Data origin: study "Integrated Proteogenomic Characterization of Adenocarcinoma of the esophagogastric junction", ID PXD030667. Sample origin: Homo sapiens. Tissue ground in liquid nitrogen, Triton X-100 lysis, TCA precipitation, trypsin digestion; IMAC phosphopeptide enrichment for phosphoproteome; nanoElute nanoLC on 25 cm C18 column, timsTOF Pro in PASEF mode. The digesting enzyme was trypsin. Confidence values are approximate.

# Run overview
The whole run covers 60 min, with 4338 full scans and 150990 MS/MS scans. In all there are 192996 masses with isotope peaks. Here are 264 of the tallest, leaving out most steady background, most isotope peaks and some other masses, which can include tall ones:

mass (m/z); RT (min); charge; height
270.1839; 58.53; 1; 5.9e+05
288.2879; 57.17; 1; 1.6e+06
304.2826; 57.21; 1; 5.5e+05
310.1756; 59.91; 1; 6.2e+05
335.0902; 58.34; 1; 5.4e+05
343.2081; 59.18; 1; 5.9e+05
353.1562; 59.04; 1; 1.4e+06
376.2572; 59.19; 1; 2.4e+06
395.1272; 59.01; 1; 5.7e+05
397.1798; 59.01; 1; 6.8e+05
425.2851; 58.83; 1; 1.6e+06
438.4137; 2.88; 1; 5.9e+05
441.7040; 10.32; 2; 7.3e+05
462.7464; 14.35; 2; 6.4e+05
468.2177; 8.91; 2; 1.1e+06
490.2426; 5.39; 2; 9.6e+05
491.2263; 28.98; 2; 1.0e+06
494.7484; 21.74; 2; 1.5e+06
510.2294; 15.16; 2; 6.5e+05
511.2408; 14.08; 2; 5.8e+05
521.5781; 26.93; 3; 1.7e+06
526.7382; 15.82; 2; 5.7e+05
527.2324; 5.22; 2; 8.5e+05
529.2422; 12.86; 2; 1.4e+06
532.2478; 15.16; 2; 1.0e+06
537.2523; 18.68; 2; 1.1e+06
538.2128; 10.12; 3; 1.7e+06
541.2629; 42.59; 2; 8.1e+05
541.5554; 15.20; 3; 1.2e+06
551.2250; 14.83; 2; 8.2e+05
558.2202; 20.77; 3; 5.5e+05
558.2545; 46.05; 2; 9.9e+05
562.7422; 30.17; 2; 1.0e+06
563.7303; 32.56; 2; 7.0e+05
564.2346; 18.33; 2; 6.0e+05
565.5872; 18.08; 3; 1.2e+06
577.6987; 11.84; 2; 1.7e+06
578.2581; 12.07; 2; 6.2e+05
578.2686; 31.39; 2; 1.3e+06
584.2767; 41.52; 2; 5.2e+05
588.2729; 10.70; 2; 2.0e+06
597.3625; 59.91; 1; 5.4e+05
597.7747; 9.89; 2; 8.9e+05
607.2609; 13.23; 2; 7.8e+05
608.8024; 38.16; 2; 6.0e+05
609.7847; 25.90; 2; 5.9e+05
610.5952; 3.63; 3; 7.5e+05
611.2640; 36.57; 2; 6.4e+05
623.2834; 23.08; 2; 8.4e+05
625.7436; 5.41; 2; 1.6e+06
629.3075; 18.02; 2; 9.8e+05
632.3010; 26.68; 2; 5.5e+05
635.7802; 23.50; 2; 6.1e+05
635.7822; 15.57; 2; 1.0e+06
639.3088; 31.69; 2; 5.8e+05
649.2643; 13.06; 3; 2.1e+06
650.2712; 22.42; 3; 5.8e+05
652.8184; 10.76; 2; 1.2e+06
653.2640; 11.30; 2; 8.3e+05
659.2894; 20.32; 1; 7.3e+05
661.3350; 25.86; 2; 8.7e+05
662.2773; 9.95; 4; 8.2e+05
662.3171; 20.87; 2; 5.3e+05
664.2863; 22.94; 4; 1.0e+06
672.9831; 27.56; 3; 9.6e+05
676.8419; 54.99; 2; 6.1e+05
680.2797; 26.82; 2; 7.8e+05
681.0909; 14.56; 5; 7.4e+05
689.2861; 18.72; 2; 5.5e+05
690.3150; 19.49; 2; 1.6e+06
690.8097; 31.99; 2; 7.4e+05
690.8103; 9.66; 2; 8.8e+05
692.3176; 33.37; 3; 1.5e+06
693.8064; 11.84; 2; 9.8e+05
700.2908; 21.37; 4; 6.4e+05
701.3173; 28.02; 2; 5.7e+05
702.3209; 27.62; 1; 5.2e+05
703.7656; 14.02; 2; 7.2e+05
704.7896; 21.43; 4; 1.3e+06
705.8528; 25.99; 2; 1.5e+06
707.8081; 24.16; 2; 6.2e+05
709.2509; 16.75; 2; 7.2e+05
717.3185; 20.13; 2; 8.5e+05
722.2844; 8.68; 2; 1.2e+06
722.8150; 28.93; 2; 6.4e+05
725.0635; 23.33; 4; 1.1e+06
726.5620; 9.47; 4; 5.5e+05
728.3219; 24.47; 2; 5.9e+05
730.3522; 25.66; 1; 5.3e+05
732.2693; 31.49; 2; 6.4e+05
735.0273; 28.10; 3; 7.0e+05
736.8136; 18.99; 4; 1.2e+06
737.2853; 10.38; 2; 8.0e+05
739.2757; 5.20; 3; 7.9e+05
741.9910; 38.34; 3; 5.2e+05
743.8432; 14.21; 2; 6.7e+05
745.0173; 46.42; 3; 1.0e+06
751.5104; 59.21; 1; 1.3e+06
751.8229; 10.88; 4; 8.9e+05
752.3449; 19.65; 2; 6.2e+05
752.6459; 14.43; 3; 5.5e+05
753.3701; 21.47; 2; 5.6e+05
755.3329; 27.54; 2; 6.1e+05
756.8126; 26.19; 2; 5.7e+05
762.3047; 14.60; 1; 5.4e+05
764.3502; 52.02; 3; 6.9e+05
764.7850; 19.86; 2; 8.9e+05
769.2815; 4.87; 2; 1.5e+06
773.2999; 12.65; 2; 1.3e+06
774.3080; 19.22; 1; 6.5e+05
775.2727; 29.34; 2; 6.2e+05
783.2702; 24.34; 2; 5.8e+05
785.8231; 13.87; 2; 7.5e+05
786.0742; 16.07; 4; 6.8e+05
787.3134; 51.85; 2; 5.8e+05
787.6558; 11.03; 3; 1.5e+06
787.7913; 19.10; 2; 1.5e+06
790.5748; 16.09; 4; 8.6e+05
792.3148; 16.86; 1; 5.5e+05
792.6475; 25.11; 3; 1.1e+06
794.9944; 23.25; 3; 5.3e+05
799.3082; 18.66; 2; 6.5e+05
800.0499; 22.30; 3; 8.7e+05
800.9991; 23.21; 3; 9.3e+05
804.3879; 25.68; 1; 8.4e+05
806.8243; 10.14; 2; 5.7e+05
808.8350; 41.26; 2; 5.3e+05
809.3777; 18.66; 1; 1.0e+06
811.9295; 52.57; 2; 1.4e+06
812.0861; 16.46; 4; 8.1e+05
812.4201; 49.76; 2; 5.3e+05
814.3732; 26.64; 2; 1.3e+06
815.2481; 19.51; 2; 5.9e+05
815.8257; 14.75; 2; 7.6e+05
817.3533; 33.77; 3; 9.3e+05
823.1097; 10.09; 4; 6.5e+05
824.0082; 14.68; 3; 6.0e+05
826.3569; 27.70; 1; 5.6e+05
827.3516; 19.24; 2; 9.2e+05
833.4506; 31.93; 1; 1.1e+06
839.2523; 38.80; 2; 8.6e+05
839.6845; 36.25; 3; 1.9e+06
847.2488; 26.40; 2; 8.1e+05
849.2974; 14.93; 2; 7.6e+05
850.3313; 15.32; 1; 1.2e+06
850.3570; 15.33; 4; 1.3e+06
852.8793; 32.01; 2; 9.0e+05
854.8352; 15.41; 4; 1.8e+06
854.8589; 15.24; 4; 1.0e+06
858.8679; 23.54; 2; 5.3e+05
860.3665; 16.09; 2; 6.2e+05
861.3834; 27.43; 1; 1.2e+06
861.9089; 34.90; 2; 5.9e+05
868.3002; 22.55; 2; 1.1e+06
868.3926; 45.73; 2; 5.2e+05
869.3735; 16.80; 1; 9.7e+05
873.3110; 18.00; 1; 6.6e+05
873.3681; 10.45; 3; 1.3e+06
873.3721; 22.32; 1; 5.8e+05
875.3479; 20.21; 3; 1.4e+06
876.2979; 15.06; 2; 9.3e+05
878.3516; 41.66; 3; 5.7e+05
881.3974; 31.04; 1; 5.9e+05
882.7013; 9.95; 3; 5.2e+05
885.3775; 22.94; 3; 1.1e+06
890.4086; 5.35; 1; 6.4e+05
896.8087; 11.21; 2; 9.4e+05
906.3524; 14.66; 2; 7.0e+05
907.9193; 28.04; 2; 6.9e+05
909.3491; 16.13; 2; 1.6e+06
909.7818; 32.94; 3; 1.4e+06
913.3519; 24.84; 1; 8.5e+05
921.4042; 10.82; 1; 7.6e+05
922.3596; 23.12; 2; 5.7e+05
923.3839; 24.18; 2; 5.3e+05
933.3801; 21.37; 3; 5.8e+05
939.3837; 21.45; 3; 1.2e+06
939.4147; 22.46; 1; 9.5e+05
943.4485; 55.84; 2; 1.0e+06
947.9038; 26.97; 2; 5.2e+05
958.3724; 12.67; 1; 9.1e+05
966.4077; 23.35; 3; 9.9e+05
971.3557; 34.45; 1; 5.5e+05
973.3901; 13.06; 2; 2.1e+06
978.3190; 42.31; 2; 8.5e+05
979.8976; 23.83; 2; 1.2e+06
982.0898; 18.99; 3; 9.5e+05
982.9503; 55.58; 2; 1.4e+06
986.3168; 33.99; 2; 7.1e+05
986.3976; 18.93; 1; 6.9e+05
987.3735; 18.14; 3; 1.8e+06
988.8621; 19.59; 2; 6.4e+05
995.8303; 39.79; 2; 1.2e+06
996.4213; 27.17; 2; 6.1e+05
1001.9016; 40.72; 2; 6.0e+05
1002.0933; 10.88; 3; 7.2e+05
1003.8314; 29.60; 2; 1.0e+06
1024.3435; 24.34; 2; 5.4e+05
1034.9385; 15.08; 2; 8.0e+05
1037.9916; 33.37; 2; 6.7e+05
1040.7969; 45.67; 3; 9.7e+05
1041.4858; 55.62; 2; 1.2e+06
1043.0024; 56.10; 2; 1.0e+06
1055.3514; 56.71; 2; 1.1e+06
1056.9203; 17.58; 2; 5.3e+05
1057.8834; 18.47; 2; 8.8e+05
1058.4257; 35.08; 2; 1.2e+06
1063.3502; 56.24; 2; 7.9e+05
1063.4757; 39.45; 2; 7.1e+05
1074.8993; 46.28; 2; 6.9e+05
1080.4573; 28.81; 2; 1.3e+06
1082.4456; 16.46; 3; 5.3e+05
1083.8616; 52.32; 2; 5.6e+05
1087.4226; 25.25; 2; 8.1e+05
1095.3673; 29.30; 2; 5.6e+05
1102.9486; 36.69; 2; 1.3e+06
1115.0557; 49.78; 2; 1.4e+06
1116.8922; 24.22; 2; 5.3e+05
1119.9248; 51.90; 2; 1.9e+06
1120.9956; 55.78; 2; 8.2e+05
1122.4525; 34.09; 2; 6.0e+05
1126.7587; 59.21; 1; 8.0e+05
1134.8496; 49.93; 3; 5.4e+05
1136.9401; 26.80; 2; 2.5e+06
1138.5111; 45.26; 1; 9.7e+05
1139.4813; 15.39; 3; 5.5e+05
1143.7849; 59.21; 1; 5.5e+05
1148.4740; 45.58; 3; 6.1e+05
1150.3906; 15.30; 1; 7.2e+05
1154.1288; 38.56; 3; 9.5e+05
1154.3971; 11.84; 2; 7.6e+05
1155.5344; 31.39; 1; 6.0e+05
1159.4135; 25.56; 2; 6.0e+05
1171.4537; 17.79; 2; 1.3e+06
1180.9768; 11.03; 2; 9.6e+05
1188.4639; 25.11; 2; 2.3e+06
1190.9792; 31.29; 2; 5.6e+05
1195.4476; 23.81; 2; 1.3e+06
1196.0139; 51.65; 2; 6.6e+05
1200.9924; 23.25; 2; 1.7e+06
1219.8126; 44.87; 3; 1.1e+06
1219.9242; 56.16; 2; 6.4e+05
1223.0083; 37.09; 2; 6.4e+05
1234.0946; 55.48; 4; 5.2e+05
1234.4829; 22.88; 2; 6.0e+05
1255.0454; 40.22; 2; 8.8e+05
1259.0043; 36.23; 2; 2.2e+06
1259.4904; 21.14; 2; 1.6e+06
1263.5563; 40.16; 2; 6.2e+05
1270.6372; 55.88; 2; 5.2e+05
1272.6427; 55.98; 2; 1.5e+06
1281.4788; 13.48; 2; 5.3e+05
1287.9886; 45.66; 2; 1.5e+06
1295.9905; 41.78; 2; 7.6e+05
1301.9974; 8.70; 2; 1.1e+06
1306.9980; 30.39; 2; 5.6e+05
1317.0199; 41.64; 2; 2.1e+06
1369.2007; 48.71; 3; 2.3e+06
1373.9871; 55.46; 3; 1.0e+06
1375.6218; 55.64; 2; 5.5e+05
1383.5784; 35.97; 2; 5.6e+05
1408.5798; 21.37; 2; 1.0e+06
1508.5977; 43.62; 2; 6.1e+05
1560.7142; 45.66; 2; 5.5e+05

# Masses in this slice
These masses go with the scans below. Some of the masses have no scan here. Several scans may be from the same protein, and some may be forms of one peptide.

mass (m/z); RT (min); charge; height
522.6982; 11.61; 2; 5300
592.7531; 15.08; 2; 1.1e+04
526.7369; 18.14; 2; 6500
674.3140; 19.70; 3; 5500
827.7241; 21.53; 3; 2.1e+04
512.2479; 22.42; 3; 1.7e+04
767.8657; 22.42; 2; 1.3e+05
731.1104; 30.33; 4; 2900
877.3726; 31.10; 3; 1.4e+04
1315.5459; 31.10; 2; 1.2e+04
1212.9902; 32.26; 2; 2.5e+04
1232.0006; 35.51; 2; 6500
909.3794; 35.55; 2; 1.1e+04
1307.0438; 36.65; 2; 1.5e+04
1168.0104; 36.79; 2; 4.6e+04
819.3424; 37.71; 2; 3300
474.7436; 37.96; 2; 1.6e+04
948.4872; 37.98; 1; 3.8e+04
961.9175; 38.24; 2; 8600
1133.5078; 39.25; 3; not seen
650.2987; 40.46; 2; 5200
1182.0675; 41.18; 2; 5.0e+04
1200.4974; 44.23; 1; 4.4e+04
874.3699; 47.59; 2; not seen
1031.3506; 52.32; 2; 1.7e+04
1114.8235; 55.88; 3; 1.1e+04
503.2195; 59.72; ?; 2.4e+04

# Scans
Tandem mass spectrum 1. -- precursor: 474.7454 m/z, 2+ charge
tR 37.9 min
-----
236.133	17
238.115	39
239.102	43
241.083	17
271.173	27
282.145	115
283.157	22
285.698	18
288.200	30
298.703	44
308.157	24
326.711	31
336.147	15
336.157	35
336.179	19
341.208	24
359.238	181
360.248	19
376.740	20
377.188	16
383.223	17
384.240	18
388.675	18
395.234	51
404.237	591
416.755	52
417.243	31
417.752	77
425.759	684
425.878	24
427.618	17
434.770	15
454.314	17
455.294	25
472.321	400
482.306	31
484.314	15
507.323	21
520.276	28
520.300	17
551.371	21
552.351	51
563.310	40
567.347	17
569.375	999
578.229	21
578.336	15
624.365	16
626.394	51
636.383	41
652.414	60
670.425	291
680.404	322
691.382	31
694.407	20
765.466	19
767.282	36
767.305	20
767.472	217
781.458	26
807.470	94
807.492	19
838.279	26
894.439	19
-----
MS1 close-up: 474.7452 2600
Matched peaks: 569.38: y5; 425.76: parent-H3PO4++; 472.32: y4; 670.43: y6; 767.47: y7; 359.24: y3; 282.15: b3-H3PO4; 652.41: y6-H2O; 552.35: y5-NH3; 563.31: b6-H3PO4; 326.71: y6-H2O++; 288.20: y2; 271.17: y2-NH3; 455.29: y4-NH3; 384.24: y7++; 454.31: y4-H2O
Proposed peptide: T[Phospho]PTPLALR (prob. 0.99)

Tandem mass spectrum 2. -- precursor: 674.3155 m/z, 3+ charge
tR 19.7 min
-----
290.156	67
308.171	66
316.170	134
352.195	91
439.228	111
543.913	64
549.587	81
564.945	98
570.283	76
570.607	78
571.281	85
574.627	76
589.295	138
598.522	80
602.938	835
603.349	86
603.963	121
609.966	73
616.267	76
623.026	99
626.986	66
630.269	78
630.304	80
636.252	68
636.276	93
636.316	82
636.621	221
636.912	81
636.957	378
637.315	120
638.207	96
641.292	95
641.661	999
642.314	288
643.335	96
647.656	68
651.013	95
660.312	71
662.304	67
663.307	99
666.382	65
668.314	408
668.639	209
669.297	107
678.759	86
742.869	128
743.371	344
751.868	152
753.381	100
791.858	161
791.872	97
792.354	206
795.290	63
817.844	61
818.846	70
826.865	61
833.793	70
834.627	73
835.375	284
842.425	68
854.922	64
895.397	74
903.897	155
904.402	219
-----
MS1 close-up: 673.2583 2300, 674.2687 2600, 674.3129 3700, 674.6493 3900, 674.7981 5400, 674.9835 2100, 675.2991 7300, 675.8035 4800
Matched peaks: 641.66: parent-H3PO4+++; 602.94: y15+++; 668.31: parent-H2O+++; 636.96: y16+++ M+1; 835.38: y14++; 636.62: y16+++; 904.40: y15++ M+1; 668.64: parent-NH3+++; 792.35: y13++ M+1; 791.86: y13++; 903.90: y15++; 742.87: y13-H3PO4++; 439.23: b4; 753.38: b14-H3PO4++; 352.20: b3; 895.40: y15-NH3++; 854.92: y15-H3PO4++; 826.87: y14-NH3++
Proposed peptide: ITHSPTVSQVTERS[Phospho]QDR (prob. 0.50) / ITHSPTVS[Phospho]QVTERSQDR (prob. 0.20) / ITHSPTVSQVT[Phospho]ERSQDR (prob. 0.10) / ITHSPT[Phospho]VSQVTERSQDR (prob. 0.10)

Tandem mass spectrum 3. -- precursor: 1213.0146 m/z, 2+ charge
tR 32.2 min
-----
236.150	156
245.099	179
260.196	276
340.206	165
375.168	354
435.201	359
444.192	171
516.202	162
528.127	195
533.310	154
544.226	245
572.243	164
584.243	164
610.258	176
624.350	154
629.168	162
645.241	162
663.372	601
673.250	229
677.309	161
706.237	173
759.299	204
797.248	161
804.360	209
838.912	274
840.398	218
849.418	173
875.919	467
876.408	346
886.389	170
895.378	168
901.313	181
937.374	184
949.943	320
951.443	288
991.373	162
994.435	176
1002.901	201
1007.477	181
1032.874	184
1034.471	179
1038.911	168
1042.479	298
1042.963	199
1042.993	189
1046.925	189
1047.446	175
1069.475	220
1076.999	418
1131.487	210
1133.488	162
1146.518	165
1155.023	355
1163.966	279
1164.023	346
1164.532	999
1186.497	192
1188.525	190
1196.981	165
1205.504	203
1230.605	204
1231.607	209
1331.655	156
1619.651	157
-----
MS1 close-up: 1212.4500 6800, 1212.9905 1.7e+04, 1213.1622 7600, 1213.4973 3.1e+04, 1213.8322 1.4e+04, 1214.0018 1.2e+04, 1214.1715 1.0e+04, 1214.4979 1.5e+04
Matched peaks: 663.37: y7; 875.92: y17++; 1077.00: y21-H2O++; 1164.02: parent-H3PO4++; 1042.48: y20++; 838.91: y16-NH3++; 1231.61: y12 M+1; 1230.61: y12; 1002.90: b19-NH3++; 528.13: b5; 1046.93: b20++; 1047.45: b21-H3PO4++; 1331.66: y13
Proposed peptide: S[Phospho]SSADFGTFNTSQSHQTASAVSK (prob. 0.70) / SSS[Phospho]ADFGTFNTSQSHQTASAVSK (prob. 0.15)

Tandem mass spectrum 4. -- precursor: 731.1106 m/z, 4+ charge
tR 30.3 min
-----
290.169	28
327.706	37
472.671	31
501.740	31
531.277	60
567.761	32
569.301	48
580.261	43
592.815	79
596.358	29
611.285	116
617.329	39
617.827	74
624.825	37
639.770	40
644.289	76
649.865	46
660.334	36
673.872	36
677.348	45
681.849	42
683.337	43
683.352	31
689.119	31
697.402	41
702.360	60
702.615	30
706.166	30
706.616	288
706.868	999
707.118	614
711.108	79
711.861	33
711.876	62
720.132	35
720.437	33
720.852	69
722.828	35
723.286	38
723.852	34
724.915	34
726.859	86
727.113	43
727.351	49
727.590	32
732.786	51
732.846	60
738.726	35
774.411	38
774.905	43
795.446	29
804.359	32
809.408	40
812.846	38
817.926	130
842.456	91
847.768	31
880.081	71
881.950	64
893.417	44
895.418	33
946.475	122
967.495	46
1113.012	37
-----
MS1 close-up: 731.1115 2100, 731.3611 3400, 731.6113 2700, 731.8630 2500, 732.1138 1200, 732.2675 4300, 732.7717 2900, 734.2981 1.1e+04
Matched peaks: 706.62: parent-H3PO4++++; 817.93: y15++; 946.48: y17++; 726.86: parent-NH3++++; 592.82: y11++; 644.29: b10++; 881.95: y16++; 531.28: b9-H3PO4++; 967.50: y9-NH3; 893.42: b7; 580.26: b4; 727.11: parent-NH3++++ M+1; 697.40: y6; 809.41: y15-NH3++; 812.85: b13++; 774.41: y14++; 1113.01: b19++; 722.83: b12-NH3++; 804.36: b13-NH3++; 596.36: y5; 795.45: b7-H3PO4; 290.17: y5-NH3++
Proposed peptide: RKS[Phospho]QEALHEQSSYILSSAETPARPR (prob. 0.90)

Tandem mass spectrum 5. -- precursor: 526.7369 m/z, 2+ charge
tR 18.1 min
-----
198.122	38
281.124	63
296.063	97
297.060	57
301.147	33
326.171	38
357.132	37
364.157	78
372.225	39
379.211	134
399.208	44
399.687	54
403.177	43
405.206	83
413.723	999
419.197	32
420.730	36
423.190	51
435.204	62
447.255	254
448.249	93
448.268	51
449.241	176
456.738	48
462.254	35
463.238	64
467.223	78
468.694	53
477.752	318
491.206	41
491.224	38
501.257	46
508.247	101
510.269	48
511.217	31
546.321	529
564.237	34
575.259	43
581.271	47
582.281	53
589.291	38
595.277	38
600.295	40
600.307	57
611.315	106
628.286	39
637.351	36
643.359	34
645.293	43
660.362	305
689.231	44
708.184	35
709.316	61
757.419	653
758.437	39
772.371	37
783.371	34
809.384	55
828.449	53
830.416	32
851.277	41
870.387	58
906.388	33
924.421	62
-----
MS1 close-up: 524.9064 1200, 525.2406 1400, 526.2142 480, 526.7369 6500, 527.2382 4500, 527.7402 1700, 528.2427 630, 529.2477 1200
Matched peaks: 413.72: y8-H3PO4++; 757.42: y7; 546.32: y5; 477.75: parent-H3PO4++; 660.36: y6; 447.26: y4; 449.24: y9-H3PO4++; 379.21: y7++; 611.32: int. PNVSNV; 508.25: b6-H3PO4; 296.06: b3; 924.42: y8; 709.32: b8-H3PO4; 595.28: b7-H3PO4; 301.15: int. NVS
Proposed peptide: GAS[Phospho]PNVSNVK (prob. 0.99)

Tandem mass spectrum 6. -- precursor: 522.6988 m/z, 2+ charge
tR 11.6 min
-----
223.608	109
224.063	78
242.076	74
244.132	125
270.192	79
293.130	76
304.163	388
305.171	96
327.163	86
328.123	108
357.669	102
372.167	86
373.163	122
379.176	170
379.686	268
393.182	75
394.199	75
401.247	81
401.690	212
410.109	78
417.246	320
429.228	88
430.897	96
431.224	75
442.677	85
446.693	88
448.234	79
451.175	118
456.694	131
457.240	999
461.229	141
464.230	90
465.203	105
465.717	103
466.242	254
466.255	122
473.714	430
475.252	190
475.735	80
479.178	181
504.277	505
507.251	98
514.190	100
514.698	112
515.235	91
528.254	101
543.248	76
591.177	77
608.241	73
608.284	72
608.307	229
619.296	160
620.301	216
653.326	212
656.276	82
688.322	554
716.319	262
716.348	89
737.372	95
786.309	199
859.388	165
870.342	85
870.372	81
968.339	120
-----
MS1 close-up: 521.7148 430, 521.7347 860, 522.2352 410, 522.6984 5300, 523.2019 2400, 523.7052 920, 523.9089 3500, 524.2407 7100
Matched peaks: 688.32: y6-H3PO4; 504.28: y4; 473.71: parent-H3PO4++; 304.16: y2; 417.25: y3; 401.69: y7-H3PO4++; 786.31: y6; 479.18: y8++; 859.39: y8-H3PO4; 619.30: y5; 244.13: y4-NH3++; 328.12: b4-H3PO4; 514.19: parent-NH3++; 242.08: b3-NH3
Proposed peptide: SGNS[Phospho]DSIER (prob. 0.99)

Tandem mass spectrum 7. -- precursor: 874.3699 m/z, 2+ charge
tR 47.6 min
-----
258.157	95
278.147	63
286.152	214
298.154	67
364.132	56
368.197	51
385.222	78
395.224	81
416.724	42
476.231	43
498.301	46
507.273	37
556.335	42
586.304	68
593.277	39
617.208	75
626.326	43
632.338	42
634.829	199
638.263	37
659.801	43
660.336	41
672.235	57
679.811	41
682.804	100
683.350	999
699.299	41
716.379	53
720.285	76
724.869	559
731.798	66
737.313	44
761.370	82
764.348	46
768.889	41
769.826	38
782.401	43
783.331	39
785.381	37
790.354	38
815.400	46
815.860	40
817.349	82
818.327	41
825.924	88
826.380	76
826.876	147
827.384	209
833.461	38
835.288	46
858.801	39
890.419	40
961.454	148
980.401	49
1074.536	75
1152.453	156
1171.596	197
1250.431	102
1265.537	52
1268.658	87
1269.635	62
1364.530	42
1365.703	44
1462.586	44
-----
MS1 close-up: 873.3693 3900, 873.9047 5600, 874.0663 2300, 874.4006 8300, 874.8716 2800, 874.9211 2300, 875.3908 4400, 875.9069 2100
Matched peaks: 286.15: b2; 1152.45: y11-H3PO4; 1250.43: y11; 682.80: y13-H3PO4++; 258.16: a2; 385.22: b3; 617.21: y11-NH3++; 731.80: y13++; 672.24: y6; 1265.54: y12-H3PO4; 980.40: y9-H3PO4; 835.29: y7; 498.30: b4; 737.31: y7-H3PO4; 1462.59: y13
Proposed peptide: WVVIGDENYGEGS[Phospho]SR (prob. 0.50) / WVVIGDENYGEGSS[Phospho]R (prob. 0.40)

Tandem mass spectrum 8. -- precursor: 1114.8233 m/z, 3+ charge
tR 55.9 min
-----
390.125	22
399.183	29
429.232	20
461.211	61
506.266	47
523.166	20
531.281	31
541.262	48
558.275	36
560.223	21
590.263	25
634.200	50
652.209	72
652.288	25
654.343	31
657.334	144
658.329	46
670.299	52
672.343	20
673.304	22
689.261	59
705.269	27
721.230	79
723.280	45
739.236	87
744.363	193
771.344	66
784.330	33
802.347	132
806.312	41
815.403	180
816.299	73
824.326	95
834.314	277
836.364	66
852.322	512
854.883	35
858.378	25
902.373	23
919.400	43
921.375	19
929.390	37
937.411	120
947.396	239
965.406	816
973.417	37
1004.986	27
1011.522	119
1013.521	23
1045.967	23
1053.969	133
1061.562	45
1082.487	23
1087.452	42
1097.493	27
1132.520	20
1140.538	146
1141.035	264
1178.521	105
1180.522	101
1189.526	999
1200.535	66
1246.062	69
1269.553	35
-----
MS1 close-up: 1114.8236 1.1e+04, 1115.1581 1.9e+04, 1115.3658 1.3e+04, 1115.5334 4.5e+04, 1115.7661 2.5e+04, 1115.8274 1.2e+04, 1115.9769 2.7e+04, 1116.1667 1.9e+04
Matched peaks: 1189.53: y23++; 965.41: b8; 852.32: b7; 834.31: b7-H2O; 1141.04: y23-H3PO4++ M+1; 947.40: b8-H2O; 744.36: y7; 815.40: y8; 1140.54: y23-H3PO4++; 657.33: y6; 1053.97: y20++; 937.41: a8; 1011.52: y10; 1178.52: y11; 1180.52: y23-H2O++; 824.33: a7; 739.24: b6; 721.23: b6-H2O; 652.21: b5; 1246.06: y24++; 461.21: y4; 634.20: b5-H2O; 541.26: int. PSSPAT; 506.27: y10++; 919.40: y17++; 854.88: y16++; 654.34: y13-H3PO4++; 399.18: int. PATE; 1004.99: y20-H3PO4++; 1097.49: y21++; 390.13: b3-H2O; 523.17: int. YDED; 429.23: int. DSLI
Proposed peptide: EYDEDSLIPSSPATETSDNIS[Phospho]PVASPVHTGF (prob. 0.98)

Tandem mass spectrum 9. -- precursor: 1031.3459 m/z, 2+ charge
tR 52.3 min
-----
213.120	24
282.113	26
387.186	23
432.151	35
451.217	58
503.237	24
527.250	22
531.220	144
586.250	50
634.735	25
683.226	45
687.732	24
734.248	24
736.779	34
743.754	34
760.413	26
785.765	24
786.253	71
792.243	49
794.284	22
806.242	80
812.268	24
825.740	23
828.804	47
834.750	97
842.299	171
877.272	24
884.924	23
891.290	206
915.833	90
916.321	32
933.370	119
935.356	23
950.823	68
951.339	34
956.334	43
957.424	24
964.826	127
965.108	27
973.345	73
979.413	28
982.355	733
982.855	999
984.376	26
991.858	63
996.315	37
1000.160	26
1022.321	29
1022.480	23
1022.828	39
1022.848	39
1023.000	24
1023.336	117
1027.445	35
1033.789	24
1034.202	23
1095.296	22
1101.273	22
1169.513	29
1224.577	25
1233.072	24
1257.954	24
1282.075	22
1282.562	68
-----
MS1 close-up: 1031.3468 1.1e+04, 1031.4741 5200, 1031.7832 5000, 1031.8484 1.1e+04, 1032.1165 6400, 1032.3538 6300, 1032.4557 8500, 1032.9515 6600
Matched peaks: no assignments
Proposed peptide: no peptide assigned

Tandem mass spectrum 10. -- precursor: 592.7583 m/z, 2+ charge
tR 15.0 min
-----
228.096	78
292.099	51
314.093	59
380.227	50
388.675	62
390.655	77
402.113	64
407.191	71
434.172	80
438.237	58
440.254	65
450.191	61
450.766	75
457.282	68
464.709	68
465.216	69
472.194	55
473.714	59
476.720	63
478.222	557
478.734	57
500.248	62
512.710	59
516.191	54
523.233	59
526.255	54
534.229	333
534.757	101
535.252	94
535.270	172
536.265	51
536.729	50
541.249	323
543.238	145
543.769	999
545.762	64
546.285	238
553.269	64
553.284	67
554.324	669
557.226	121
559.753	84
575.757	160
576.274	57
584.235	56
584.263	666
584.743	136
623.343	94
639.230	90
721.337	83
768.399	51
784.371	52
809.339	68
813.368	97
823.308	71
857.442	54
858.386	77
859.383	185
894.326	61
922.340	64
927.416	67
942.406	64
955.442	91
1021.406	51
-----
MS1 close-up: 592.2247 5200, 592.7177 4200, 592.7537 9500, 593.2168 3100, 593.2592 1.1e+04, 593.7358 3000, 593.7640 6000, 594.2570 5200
Matched peaks: no assignments
Proposed peptide: no confident match

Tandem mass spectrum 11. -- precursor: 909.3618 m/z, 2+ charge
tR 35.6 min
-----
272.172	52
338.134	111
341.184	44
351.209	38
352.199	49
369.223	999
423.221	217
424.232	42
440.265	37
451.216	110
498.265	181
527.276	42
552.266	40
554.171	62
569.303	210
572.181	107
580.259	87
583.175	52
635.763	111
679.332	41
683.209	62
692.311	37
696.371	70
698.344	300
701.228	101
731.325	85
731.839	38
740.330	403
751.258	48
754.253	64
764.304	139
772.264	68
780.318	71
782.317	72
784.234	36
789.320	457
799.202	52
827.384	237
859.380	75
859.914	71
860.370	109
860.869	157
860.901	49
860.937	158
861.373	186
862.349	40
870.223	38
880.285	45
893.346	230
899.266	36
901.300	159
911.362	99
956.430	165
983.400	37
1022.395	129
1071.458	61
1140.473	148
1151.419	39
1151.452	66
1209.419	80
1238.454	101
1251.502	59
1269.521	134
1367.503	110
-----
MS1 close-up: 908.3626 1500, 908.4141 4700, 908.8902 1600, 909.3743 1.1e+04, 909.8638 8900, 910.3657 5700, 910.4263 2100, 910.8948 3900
Matched peaks: 369.22: y3; 789.32: y13++; 740.33: y13-H3PO4++; 698.34: y6; 827.38: y7; 893.35: b8-H3PO4; 423.22: a4; 569.30: y5; 861.37: parent-H3PO4++ M+2; 498.27: y4; 956.43: y8; 860.87: parent-H3PO4++ M+1; 1140.47: y10-H3PO4; 764.30: b7-H3PO4; 1269.52: y11-H3PO4; 1022.40: b9-H3PO4; 338.13: b3; 1367.50: y11; 451.22: b4; 860.37: parent-H3PO4++; 1238.45: y10; 580.26: b5; 780.32: y13-H2O++; 1071.46: y9; 272.17: y2; 352.20: y3-NH3; 552.27: a5
Proposed peptide: [Gln->pyro-Glu]-QEPIES[Phospho]DEEEAEPPR (prob. 0.99)

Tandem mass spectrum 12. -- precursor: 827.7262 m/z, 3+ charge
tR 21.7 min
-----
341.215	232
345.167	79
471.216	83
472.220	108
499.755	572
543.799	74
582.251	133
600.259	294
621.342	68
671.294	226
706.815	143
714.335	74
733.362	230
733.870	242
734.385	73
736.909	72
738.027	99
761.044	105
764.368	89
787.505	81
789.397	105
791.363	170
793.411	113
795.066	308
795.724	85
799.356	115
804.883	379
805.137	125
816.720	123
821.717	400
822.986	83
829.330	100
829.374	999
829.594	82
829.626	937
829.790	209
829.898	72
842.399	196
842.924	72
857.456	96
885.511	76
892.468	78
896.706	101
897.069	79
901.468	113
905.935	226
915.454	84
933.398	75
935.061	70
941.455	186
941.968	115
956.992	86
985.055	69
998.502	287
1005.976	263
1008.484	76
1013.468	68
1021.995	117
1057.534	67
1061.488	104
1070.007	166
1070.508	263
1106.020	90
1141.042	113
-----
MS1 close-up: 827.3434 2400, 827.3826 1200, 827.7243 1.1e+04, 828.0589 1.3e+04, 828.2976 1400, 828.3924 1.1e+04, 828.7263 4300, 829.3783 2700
Matched peaks: 499.76: y9++; 821.72: parent-H2O+++; 795.07: parent-H3PO4+++; 600.26: b6; 998.50: y9; 1070.51: b23-H3PO4++; 1005.98: y20++; 733.87: y14++; 341.22: y3; 733.36: y6; 671.29: b7; 905.94: y18++; 941.46: y19++; 1070.01: y21++; 582.25: b6-H2O; 1022.00: b22-H3PO4++; 799.36: b9; 1141.04: y23++; 1061.49: y21-NH3++; 956.99: y20-H3PO4++; 471.22: b5; 892.47: y19-H3PO4++; 543.80: y11-H3PO4++
Proposed peptide: EAAAQEAGADTPGKGEPPAPKS[Phospho]PPK (prob. 0.99)

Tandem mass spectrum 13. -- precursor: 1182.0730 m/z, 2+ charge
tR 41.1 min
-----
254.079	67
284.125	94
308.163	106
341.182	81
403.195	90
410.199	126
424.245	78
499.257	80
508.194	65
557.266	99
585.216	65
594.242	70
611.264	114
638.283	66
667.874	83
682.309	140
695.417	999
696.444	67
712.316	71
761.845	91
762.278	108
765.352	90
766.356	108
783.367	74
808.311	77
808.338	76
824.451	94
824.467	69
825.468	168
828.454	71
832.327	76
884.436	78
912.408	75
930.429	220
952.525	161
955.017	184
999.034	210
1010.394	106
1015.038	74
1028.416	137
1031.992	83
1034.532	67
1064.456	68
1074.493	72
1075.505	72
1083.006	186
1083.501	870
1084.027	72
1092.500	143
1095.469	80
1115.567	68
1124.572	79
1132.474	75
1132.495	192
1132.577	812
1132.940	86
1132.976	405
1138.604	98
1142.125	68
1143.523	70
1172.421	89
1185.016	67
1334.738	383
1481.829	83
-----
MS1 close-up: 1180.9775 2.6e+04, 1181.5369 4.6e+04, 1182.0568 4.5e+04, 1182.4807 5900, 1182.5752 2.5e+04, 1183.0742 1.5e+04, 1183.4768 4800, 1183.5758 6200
Matched peaks: 695.42: y6; 1132.58: parent-H3PO4++; 1334.74: y12; 930.43: b10-H3PO4; 955.02: y18++; 825.47: y7 M+1; 952.53: y8; 682.31: b8-H3PO4; 1028.42: b10; 762.28: b8-H2O; 1010.39: b10-H2O; 1138.60: y10; 1481.83: y13; 667.87: y12++; 783.37: b9-H3PO4; 824.47: y7
Proposed peptide: AQSS[Phospho]PASATFPVSVQEPPTKPR at M+1 (prob. 0.70) / AQS[Phospho]SPASATFPVSVQEPPTKPR at M+1 (prob. 0.20)

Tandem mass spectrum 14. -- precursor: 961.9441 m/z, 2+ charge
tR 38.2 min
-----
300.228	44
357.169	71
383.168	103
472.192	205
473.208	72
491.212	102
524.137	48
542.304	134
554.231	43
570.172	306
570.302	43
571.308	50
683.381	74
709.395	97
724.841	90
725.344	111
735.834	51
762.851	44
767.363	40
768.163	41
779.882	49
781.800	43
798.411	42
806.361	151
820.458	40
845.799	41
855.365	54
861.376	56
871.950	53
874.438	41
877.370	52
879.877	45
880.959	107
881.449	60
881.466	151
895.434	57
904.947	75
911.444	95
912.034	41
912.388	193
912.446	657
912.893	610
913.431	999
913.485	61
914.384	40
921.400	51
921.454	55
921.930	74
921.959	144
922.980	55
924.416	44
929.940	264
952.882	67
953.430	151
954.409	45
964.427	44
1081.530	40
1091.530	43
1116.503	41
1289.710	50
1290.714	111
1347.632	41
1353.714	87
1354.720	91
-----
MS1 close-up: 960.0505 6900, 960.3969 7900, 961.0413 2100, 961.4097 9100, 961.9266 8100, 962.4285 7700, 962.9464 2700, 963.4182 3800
Matched peaks: 913.43: b8; 912.45: parent-H3PO4++; 912.39: y7; 806.36: y14-H3PO4++; 542.30: a5; 725.34: y13-H3PO4++ M+1; 911.44: y8-H3PO4; 724.84: y13-H3PO4++; 683.38: b6; 895.43: b8-H2O; 855.37: y14++; 571.31: b5 M+1; 554.23: y9-NH3++; 570.30: b5; 798.41: b7; 1081.53: b10
Proposed peptide: IVYGHLDDPAS[Phospho]QEIER at M+1 (prob. 0.99)

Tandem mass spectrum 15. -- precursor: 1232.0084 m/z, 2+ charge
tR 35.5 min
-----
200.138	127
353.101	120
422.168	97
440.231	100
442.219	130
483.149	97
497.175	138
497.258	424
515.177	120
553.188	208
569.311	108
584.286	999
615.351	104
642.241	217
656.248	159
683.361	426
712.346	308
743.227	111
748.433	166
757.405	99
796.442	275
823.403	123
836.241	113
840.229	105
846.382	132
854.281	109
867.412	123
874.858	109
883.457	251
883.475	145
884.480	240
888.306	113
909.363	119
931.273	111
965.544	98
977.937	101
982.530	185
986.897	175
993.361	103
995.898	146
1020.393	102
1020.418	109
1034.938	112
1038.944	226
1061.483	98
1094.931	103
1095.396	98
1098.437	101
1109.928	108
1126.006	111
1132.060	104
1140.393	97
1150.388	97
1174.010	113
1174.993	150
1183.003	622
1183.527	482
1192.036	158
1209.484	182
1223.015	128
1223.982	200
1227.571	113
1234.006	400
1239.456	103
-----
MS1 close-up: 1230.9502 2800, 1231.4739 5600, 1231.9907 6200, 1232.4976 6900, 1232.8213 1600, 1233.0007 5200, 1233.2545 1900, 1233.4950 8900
Matched peaks: 584.29: y5; 1183.00: parent-H3PO4++; 683.36: y6; 497.26: y4; 712.35: y13-H3PO4++; 796.44: y7; 642.24: b7; 553.19: b6-H2O; 982.53: y9; 883.48: y8; 1223.02: parent-H2O++; 440.23: y3; 1061.48: y20++; 1140.39: b12-H3PO4
Proposed peptide: [Gln->pyro-Glu]-QDDATGAGQDS[Phospho]ENEVSLVSGHQR (prob. 0.98)

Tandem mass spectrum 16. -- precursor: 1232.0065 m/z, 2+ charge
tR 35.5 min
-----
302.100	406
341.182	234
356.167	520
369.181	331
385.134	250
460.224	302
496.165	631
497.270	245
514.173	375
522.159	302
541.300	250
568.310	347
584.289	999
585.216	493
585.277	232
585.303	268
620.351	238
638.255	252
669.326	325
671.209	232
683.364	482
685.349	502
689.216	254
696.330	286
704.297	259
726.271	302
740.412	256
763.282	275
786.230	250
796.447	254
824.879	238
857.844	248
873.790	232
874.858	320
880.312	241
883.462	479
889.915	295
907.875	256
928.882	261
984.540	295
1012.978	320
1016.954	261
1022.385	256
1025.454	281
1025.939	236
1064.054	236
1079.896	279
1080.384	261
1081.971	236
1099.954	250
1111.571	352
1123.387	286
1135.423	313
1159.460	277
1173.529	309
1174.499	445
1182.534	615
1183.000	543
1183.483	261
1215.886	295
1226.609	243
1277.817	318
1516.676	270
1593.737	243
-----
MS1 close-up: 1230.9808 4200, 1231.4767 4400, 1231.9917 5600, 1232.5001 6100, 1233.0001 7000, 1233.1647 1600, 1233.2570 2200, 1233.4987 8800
Same precursor as scan 15 and at about the same time. Recurring here: scan 15's y5, y6, y7 and y8.
Matched peaks: 584.29: y5; 496.17: b5-H2O; 1183.00: parent-H3PO4++; 683.36: y6; 883.46: y8; 514.17: b5; 1111.57: y10; 669.33: y12-NH3++; 1016.95: y19-H2O++; 796.45: y7; 1025.94: y19++
Proposed peptide: [Gln->pyro-Glu]-QDDATGAGQDS[Phospho]ENEVSLVSGHQR (prob. 0.80) / [Gln->pyro-Glu]-QDDAT[Phospho]GAGQDSENEVSLVSGHQR (prob. 0.10)

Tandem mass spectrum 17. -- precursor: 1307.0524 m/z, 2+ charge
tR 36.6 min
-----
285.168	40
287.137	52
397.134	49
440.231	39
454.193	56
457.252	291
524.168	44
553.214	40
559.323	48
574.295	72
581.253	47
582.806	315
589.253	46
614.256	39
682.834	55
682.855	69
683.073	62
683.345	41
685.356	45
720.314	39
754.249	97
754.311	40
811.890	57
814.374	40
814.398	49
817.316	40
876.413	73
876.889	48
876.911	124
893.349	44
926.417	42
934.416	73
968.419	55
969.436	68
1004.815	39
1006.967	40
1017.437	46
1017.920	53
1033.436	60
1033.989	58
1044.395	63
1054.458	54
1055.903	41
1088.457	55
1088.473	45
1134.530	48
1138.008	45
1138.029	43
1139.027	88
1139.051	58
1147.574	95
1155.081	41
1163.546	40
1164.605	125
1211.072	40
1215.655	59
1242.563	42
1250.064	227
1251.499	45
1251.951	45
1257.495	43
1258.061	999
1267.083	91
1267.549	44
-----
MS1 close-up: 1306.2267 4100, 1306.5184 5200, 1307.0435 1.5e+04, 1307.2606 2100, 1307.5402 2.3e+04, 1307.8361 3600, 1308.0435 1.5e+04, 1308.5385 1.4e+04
Matched peaks: 1258.06: parent-H3PO4++; 457.25: y4; 1164.61: y10; 876.91: y15++ M+1; 1147.57: y10-NH3; 876.41: y15++; 682.86: y12++; 811.89: y14++; 968.42: y17-H3PO4++; 814.40: y7; 1017.44: y17++; 685.36: y6; 893.35: b8-H3PO4; 1138.03: y20-H3PO4++; 285.17: y2-H2O; 440.23: y4-NH3
Proposed peptide: [Gln->pyro-Glu]-QEPIES[Phospho]DEEEAEPPREVEPGQR (prob. 0.90)

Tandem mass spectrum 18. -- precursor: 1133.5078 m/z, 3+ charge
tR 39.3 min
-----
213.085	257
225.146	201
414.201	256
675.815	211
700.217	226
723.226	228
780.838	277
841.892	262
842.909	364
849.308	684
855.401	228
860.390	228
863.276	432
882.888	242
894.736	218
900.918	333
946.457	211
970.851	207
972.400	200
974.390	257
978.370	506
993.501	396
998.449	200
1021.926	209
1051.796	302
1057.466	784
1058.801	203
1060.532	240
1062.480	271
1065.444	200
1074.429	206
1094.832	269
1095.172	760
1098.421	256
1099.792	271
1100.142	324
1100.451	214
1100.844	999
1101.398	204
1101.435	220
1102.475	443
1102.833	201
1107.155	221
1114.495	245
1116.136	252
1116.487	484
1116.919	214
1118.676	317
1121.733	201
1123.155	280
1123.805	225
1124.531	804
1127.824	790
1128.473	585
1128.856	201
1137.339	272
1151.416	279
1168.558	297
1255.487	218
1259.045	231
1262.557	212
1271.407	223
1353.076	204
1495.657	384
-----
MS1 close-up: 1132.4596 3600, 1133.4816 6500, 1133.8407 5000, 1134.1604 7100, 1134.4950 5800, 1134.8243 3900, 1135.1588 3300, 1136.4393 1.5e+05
Matched peaks: 1100.84: parent-H3PO4+++; 1124.53: y21++; 1127.82: parent-NH3+++; 849.31: b7; 993.50: y9; 841.89: y15++
Proposed peptide: T[Phospho]QHSSLDQSSPPQSGVSTSYNHPVLGMYDAK (prob. 0.25) / TQHS[Phospho]SLDQSSPPQSGVSTSYNHPVLGMYDAK (prob. 0.15) / TQHSS[Phospho]LDQSSPPQSGVSTSYNHPVLGMYDAK (prob. 0.15)

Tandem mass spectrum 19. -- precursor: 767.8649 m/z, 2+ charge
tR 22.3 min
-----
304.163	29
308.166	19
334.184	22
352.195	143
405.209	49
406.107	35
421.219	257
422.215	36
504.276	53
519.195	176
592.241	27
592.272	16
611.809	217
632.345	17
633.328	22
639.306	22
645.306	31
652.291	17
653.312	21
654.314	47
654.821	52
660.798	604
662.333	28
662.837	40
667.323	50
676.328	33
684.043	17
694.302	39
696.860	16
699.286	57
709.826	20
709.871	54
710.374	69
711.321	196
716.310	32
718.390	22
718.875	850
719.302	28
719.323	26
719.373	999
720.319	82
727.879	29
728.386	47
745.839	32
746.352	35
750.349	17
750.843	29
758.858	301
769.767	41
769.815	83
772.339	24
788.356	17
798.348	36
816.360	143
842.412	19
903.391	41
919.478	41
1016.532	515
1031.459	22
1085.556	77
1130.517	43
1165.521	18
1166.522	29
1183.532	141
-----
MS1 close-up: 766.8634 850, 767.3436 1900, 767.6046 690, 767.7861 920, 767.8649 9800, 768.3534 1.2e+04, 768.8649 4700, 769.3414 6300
Matched peaks: 719.37: y6; 718.88: parent-H3PO4++; 660.80: y11++; 1016.53: y9; 758.86: parent-H2O++; 421.22: b4-H3PO4; 611.81: y11-H3PO4++; 711.32: y12++; 519.20: b4; 816.36: b7; 352.20: b3; 1183.53: y10; 1085.56: y10-H3PO4; 699.29: b6-H2O; 504.28: y4; 405.21: y3; 1130.52: b10; 903.39: b8; 919.48: y8; 662.84: y12-H3PO4++ M+1; 798.35: b7-H2O; 304.16: y2; 1166.52: y10-NH3; 662.33: y12-H3PO4++; 718.39: b7-H3PO4; 1031.46: b9; 334.18: b3-H2O; 1165.52: y10-H2O; 652.29: y11-NH3++; 632.35: y5; 592.27: y10++
Proposed peptide: ITHS[Phospho]PTVSQVTER (prob. 0.99)

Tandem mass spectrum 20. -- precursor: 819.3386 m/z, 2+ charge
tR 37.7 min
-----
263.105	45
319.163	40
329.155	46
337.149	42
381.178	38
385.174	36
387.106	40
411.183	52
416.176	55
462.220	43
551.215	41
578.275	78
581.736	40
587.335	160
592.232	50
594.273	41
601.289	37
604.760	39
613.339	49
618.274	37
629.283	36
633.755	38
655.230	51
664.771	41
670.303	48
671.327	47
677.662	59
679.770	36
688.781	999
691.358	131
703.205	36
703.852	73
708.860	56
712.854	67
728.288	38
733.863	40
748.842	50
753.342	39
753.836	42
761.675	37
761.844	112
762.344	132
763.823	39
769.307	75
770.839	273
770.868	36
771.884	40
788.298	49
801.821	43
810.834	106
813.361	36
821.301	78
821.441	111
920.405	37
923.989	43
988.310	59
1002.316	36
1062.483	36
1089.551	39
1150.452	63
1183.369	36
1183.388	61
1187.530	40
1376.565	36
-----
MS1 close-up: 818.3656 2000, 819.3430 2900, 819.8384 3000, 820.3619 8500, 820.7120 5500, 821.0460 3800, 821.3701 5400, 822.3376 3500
Matched peaks: 688.78: y12++; 691.36: y7; 810.83: parent-NH3++; 578.28: y6; 1150.45: y10; 319.16: y3; 1376.57: y12; 679.77: y12-H2O++
Proposed peptide: FNPET[Phospho]DYLTGTDGK (prob. 0.50) / FNPETDY[Phospho]LTGTDGK (prob. 0.40)

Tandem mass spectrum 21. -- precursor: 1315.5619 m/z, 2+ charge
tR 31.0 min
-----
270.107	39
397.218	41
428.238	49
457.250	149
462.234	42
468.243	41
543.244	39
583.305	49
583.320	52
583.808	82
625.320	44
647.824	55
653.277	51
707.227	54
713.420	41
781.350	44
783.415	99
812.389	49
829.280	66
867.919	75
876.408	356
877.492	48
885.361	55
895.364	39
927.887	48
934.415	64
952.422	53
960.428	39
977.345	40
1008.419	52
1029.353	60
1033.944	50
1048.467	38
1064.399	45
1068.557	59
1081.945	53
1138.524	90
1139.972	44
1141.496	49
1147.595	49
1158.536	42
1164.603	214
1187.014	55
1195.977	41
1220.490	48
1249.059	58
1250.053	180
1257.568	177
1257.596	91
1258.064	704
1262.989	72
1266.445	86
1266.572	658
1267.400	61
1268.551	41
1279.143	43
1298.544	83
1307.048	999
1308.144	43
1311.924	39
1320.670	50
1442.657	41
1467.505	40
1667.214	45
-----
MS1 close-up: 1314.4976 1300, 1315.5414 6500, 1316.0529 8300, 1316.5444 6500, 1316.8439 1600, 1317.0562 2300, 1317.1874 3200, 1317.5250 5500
Against scan 17, this peptide measures about 17.02 Da heavier. Recurring here: scan 17's y4, y10 and y15++.
Matched peaks: 1307.05: parent-NH3++; 1266.57: parent-H3PO4++; 876.41: y15++; 1164.60: y10; 457.25: y4; 1266.45: b10; 1187.01: y20++; 1081.95: y18++; 1008.42: y17-H2O++; 1147.60: y10-NH3; 468.24: b4
Proposed peptide: QEPIES[Phospho]DEEEAEPPREVEPGQR (prob. 0.90)

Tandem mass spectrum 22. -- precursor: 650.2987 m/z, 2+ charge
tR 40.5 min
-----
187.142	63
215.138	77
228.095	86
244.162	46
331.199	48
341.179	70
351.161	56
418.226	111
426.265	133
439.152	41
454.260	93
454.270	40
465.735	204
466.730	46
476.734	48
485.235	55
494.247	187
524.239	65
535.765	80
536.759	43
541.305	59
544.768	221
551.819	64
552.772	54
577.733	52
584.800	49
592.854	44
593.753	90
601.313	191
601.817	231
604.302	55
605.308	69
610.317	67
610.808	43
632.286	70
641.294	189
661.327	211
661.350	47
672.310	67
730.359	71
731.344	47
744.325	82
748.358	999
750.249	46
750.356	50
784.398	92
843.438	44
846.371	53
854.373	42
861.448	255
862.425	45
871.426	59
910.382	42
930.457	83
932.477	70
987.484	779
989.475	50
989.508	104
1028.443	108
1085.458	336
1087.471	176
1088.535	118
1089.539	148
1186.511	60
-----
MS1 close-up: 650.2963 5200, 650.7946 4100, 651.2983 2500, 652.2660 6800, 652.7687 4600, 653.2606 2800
Matched peaks: 748.36: y7; 987.48: y10-H3PO4; 1085.46: y10; 861.45: y8; 601.82: parent-H3PO4++ M+1; 544.77: y11-H3PO4++; 661.33: y6; 465.74: y9-H3PO4++; 601.31: parent-H3PO4++; 641.29: parent-H2O++; 494.25: y10-H3PO4++; 1089.54: y11-H3PO4 M+1; 1088.54: y11-H3PO4; 418.23: y4; 1028.44: y9; 784.40: b8-H3PO4; 593.75: y11++; 930.46: y9-H3PO4; 215.14: b2; 730.36: y7-H2O; 341.18: b4-H3PO4; 187.14: a2; 1186.51: y11; 541.31: b6-H3PO4; 871.43: b9-H3PO4; 604.30: y5; 331.20: y3; 731.34: y7-NH3; 244.16: y2; 843.44: y8-H2O; 439.15: b4; 454.27: b5-H3PO4
Proposed peptide: LTGS[Phospho]LSGWSSPK (prob. 0.99)

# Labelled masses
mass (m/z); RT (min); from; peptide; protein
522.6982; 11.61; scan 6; SGNS[Phospho]DSIER; APTX
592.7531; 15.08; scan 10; not assigned; -
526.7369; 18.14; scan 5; GAS[Phospho]PNVSNVK; ANK1
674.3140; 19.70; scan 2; ITHSPTVSQVTERS[Phospho]QDR (site uncertain); ANK1
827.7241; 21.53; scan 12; EAAAQEAGADTPGKGEPPAPKS[Phospho]PPK; FMNL1
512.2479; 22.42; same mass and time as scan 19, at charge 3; ITHS[Phospho]PTVSQVTER; ANK1
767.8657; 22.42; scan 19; ITHS[Phospho]PTVSQVTER; ANK1
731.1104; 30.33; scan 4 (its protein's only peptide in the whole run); RKS[Phospho]QEALHEQSSYILSSAETPARPR; USP40 (rests on one peptide)
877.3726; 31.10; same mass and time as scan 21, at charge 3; QEPIES[Phospho]DEEEAEPPREVEPGQR; HDAC4
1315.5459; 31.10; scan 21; QEPIES[Phospho]DEEEAEPPREVEPGQR; HDAC4
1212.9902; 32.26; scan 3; S[Phospho]SSADFGTFNTSQSHQTASAVSK (site uncertain); AGFG1
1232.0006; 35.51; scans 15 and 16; [Gln->pyro-Glu]-QDDATGAGQDS[Phospho]ENEVSLVSGHQR; ANK1
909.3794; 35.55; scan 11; [Gln->pyro-Glu]-QEPIES[Phospho]DEEEAEPPR; HDAC4
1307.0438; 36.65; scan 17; [Gln->pyro-Glu]-QEPIES[Phospho]DEEEAEPPREVEPGQR; HDAC4
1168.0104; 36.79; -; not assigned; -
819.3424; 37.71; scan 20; FNPET[Phospho]DYLTGTDGK (site uncertain); ACO2
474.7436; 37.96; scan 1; T[Phospho]PTPLALR; ANK1
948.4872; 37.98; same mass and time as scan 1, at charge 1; T[Phospho]PTPLALR; ANK1
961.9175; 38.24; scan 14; IVYGHLDDPAS[Phospho]QEIER at M+1; ACO2
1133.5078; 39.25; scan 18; T[Phospho]QHSSLDQSSPPQSGVSTSYNHPVLGMYDAK (only a guess); HDAC4, if the peptide is right
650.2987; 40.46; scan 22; LTGS[Phospho]LSGWSSPK; ACO2
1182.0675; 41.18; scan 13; AQSS[Phospho]PASATFPVSVQEPPTKPR at M+1 (site uncertain); HDAC4
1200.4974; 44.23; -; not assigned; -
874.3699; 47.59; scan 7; WVVIGDENYGEGS[Phospho]SR (site uncertain); ACO2
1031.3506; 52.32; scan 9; not assigned; -
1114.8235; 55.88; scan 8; EYDEDSLIPSSPATETSDNIS[Phospho]PVASPVHTGF; ANK1
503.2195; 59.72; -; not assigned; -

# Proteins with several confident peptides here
- Scans 1, 2, 5, 8, 15, 16 and 19: 6 peptides of Ankyrin-1 (ANK1, P16157). These scans cover residues 427-436, 883-913, 1378-1385, 1656-1678 and 1683-1699 of its 1881 residues.
- Scans 7, 14, 20 and 22: 4 peptides of Aconitate hydratase, mitochondrial (ACO2, Q99798). These scans cover residues 69-84, 234-245, 507-520 and 657-671 of its 780 residues.
- Scans 11, 13, 17 and 21: 3 peptides of Histone deacetylase 4 (HDAC4, P56524). These scans cover residues 560-581 and 630-651 of its 1084 residues. Scan 18 may belong here too.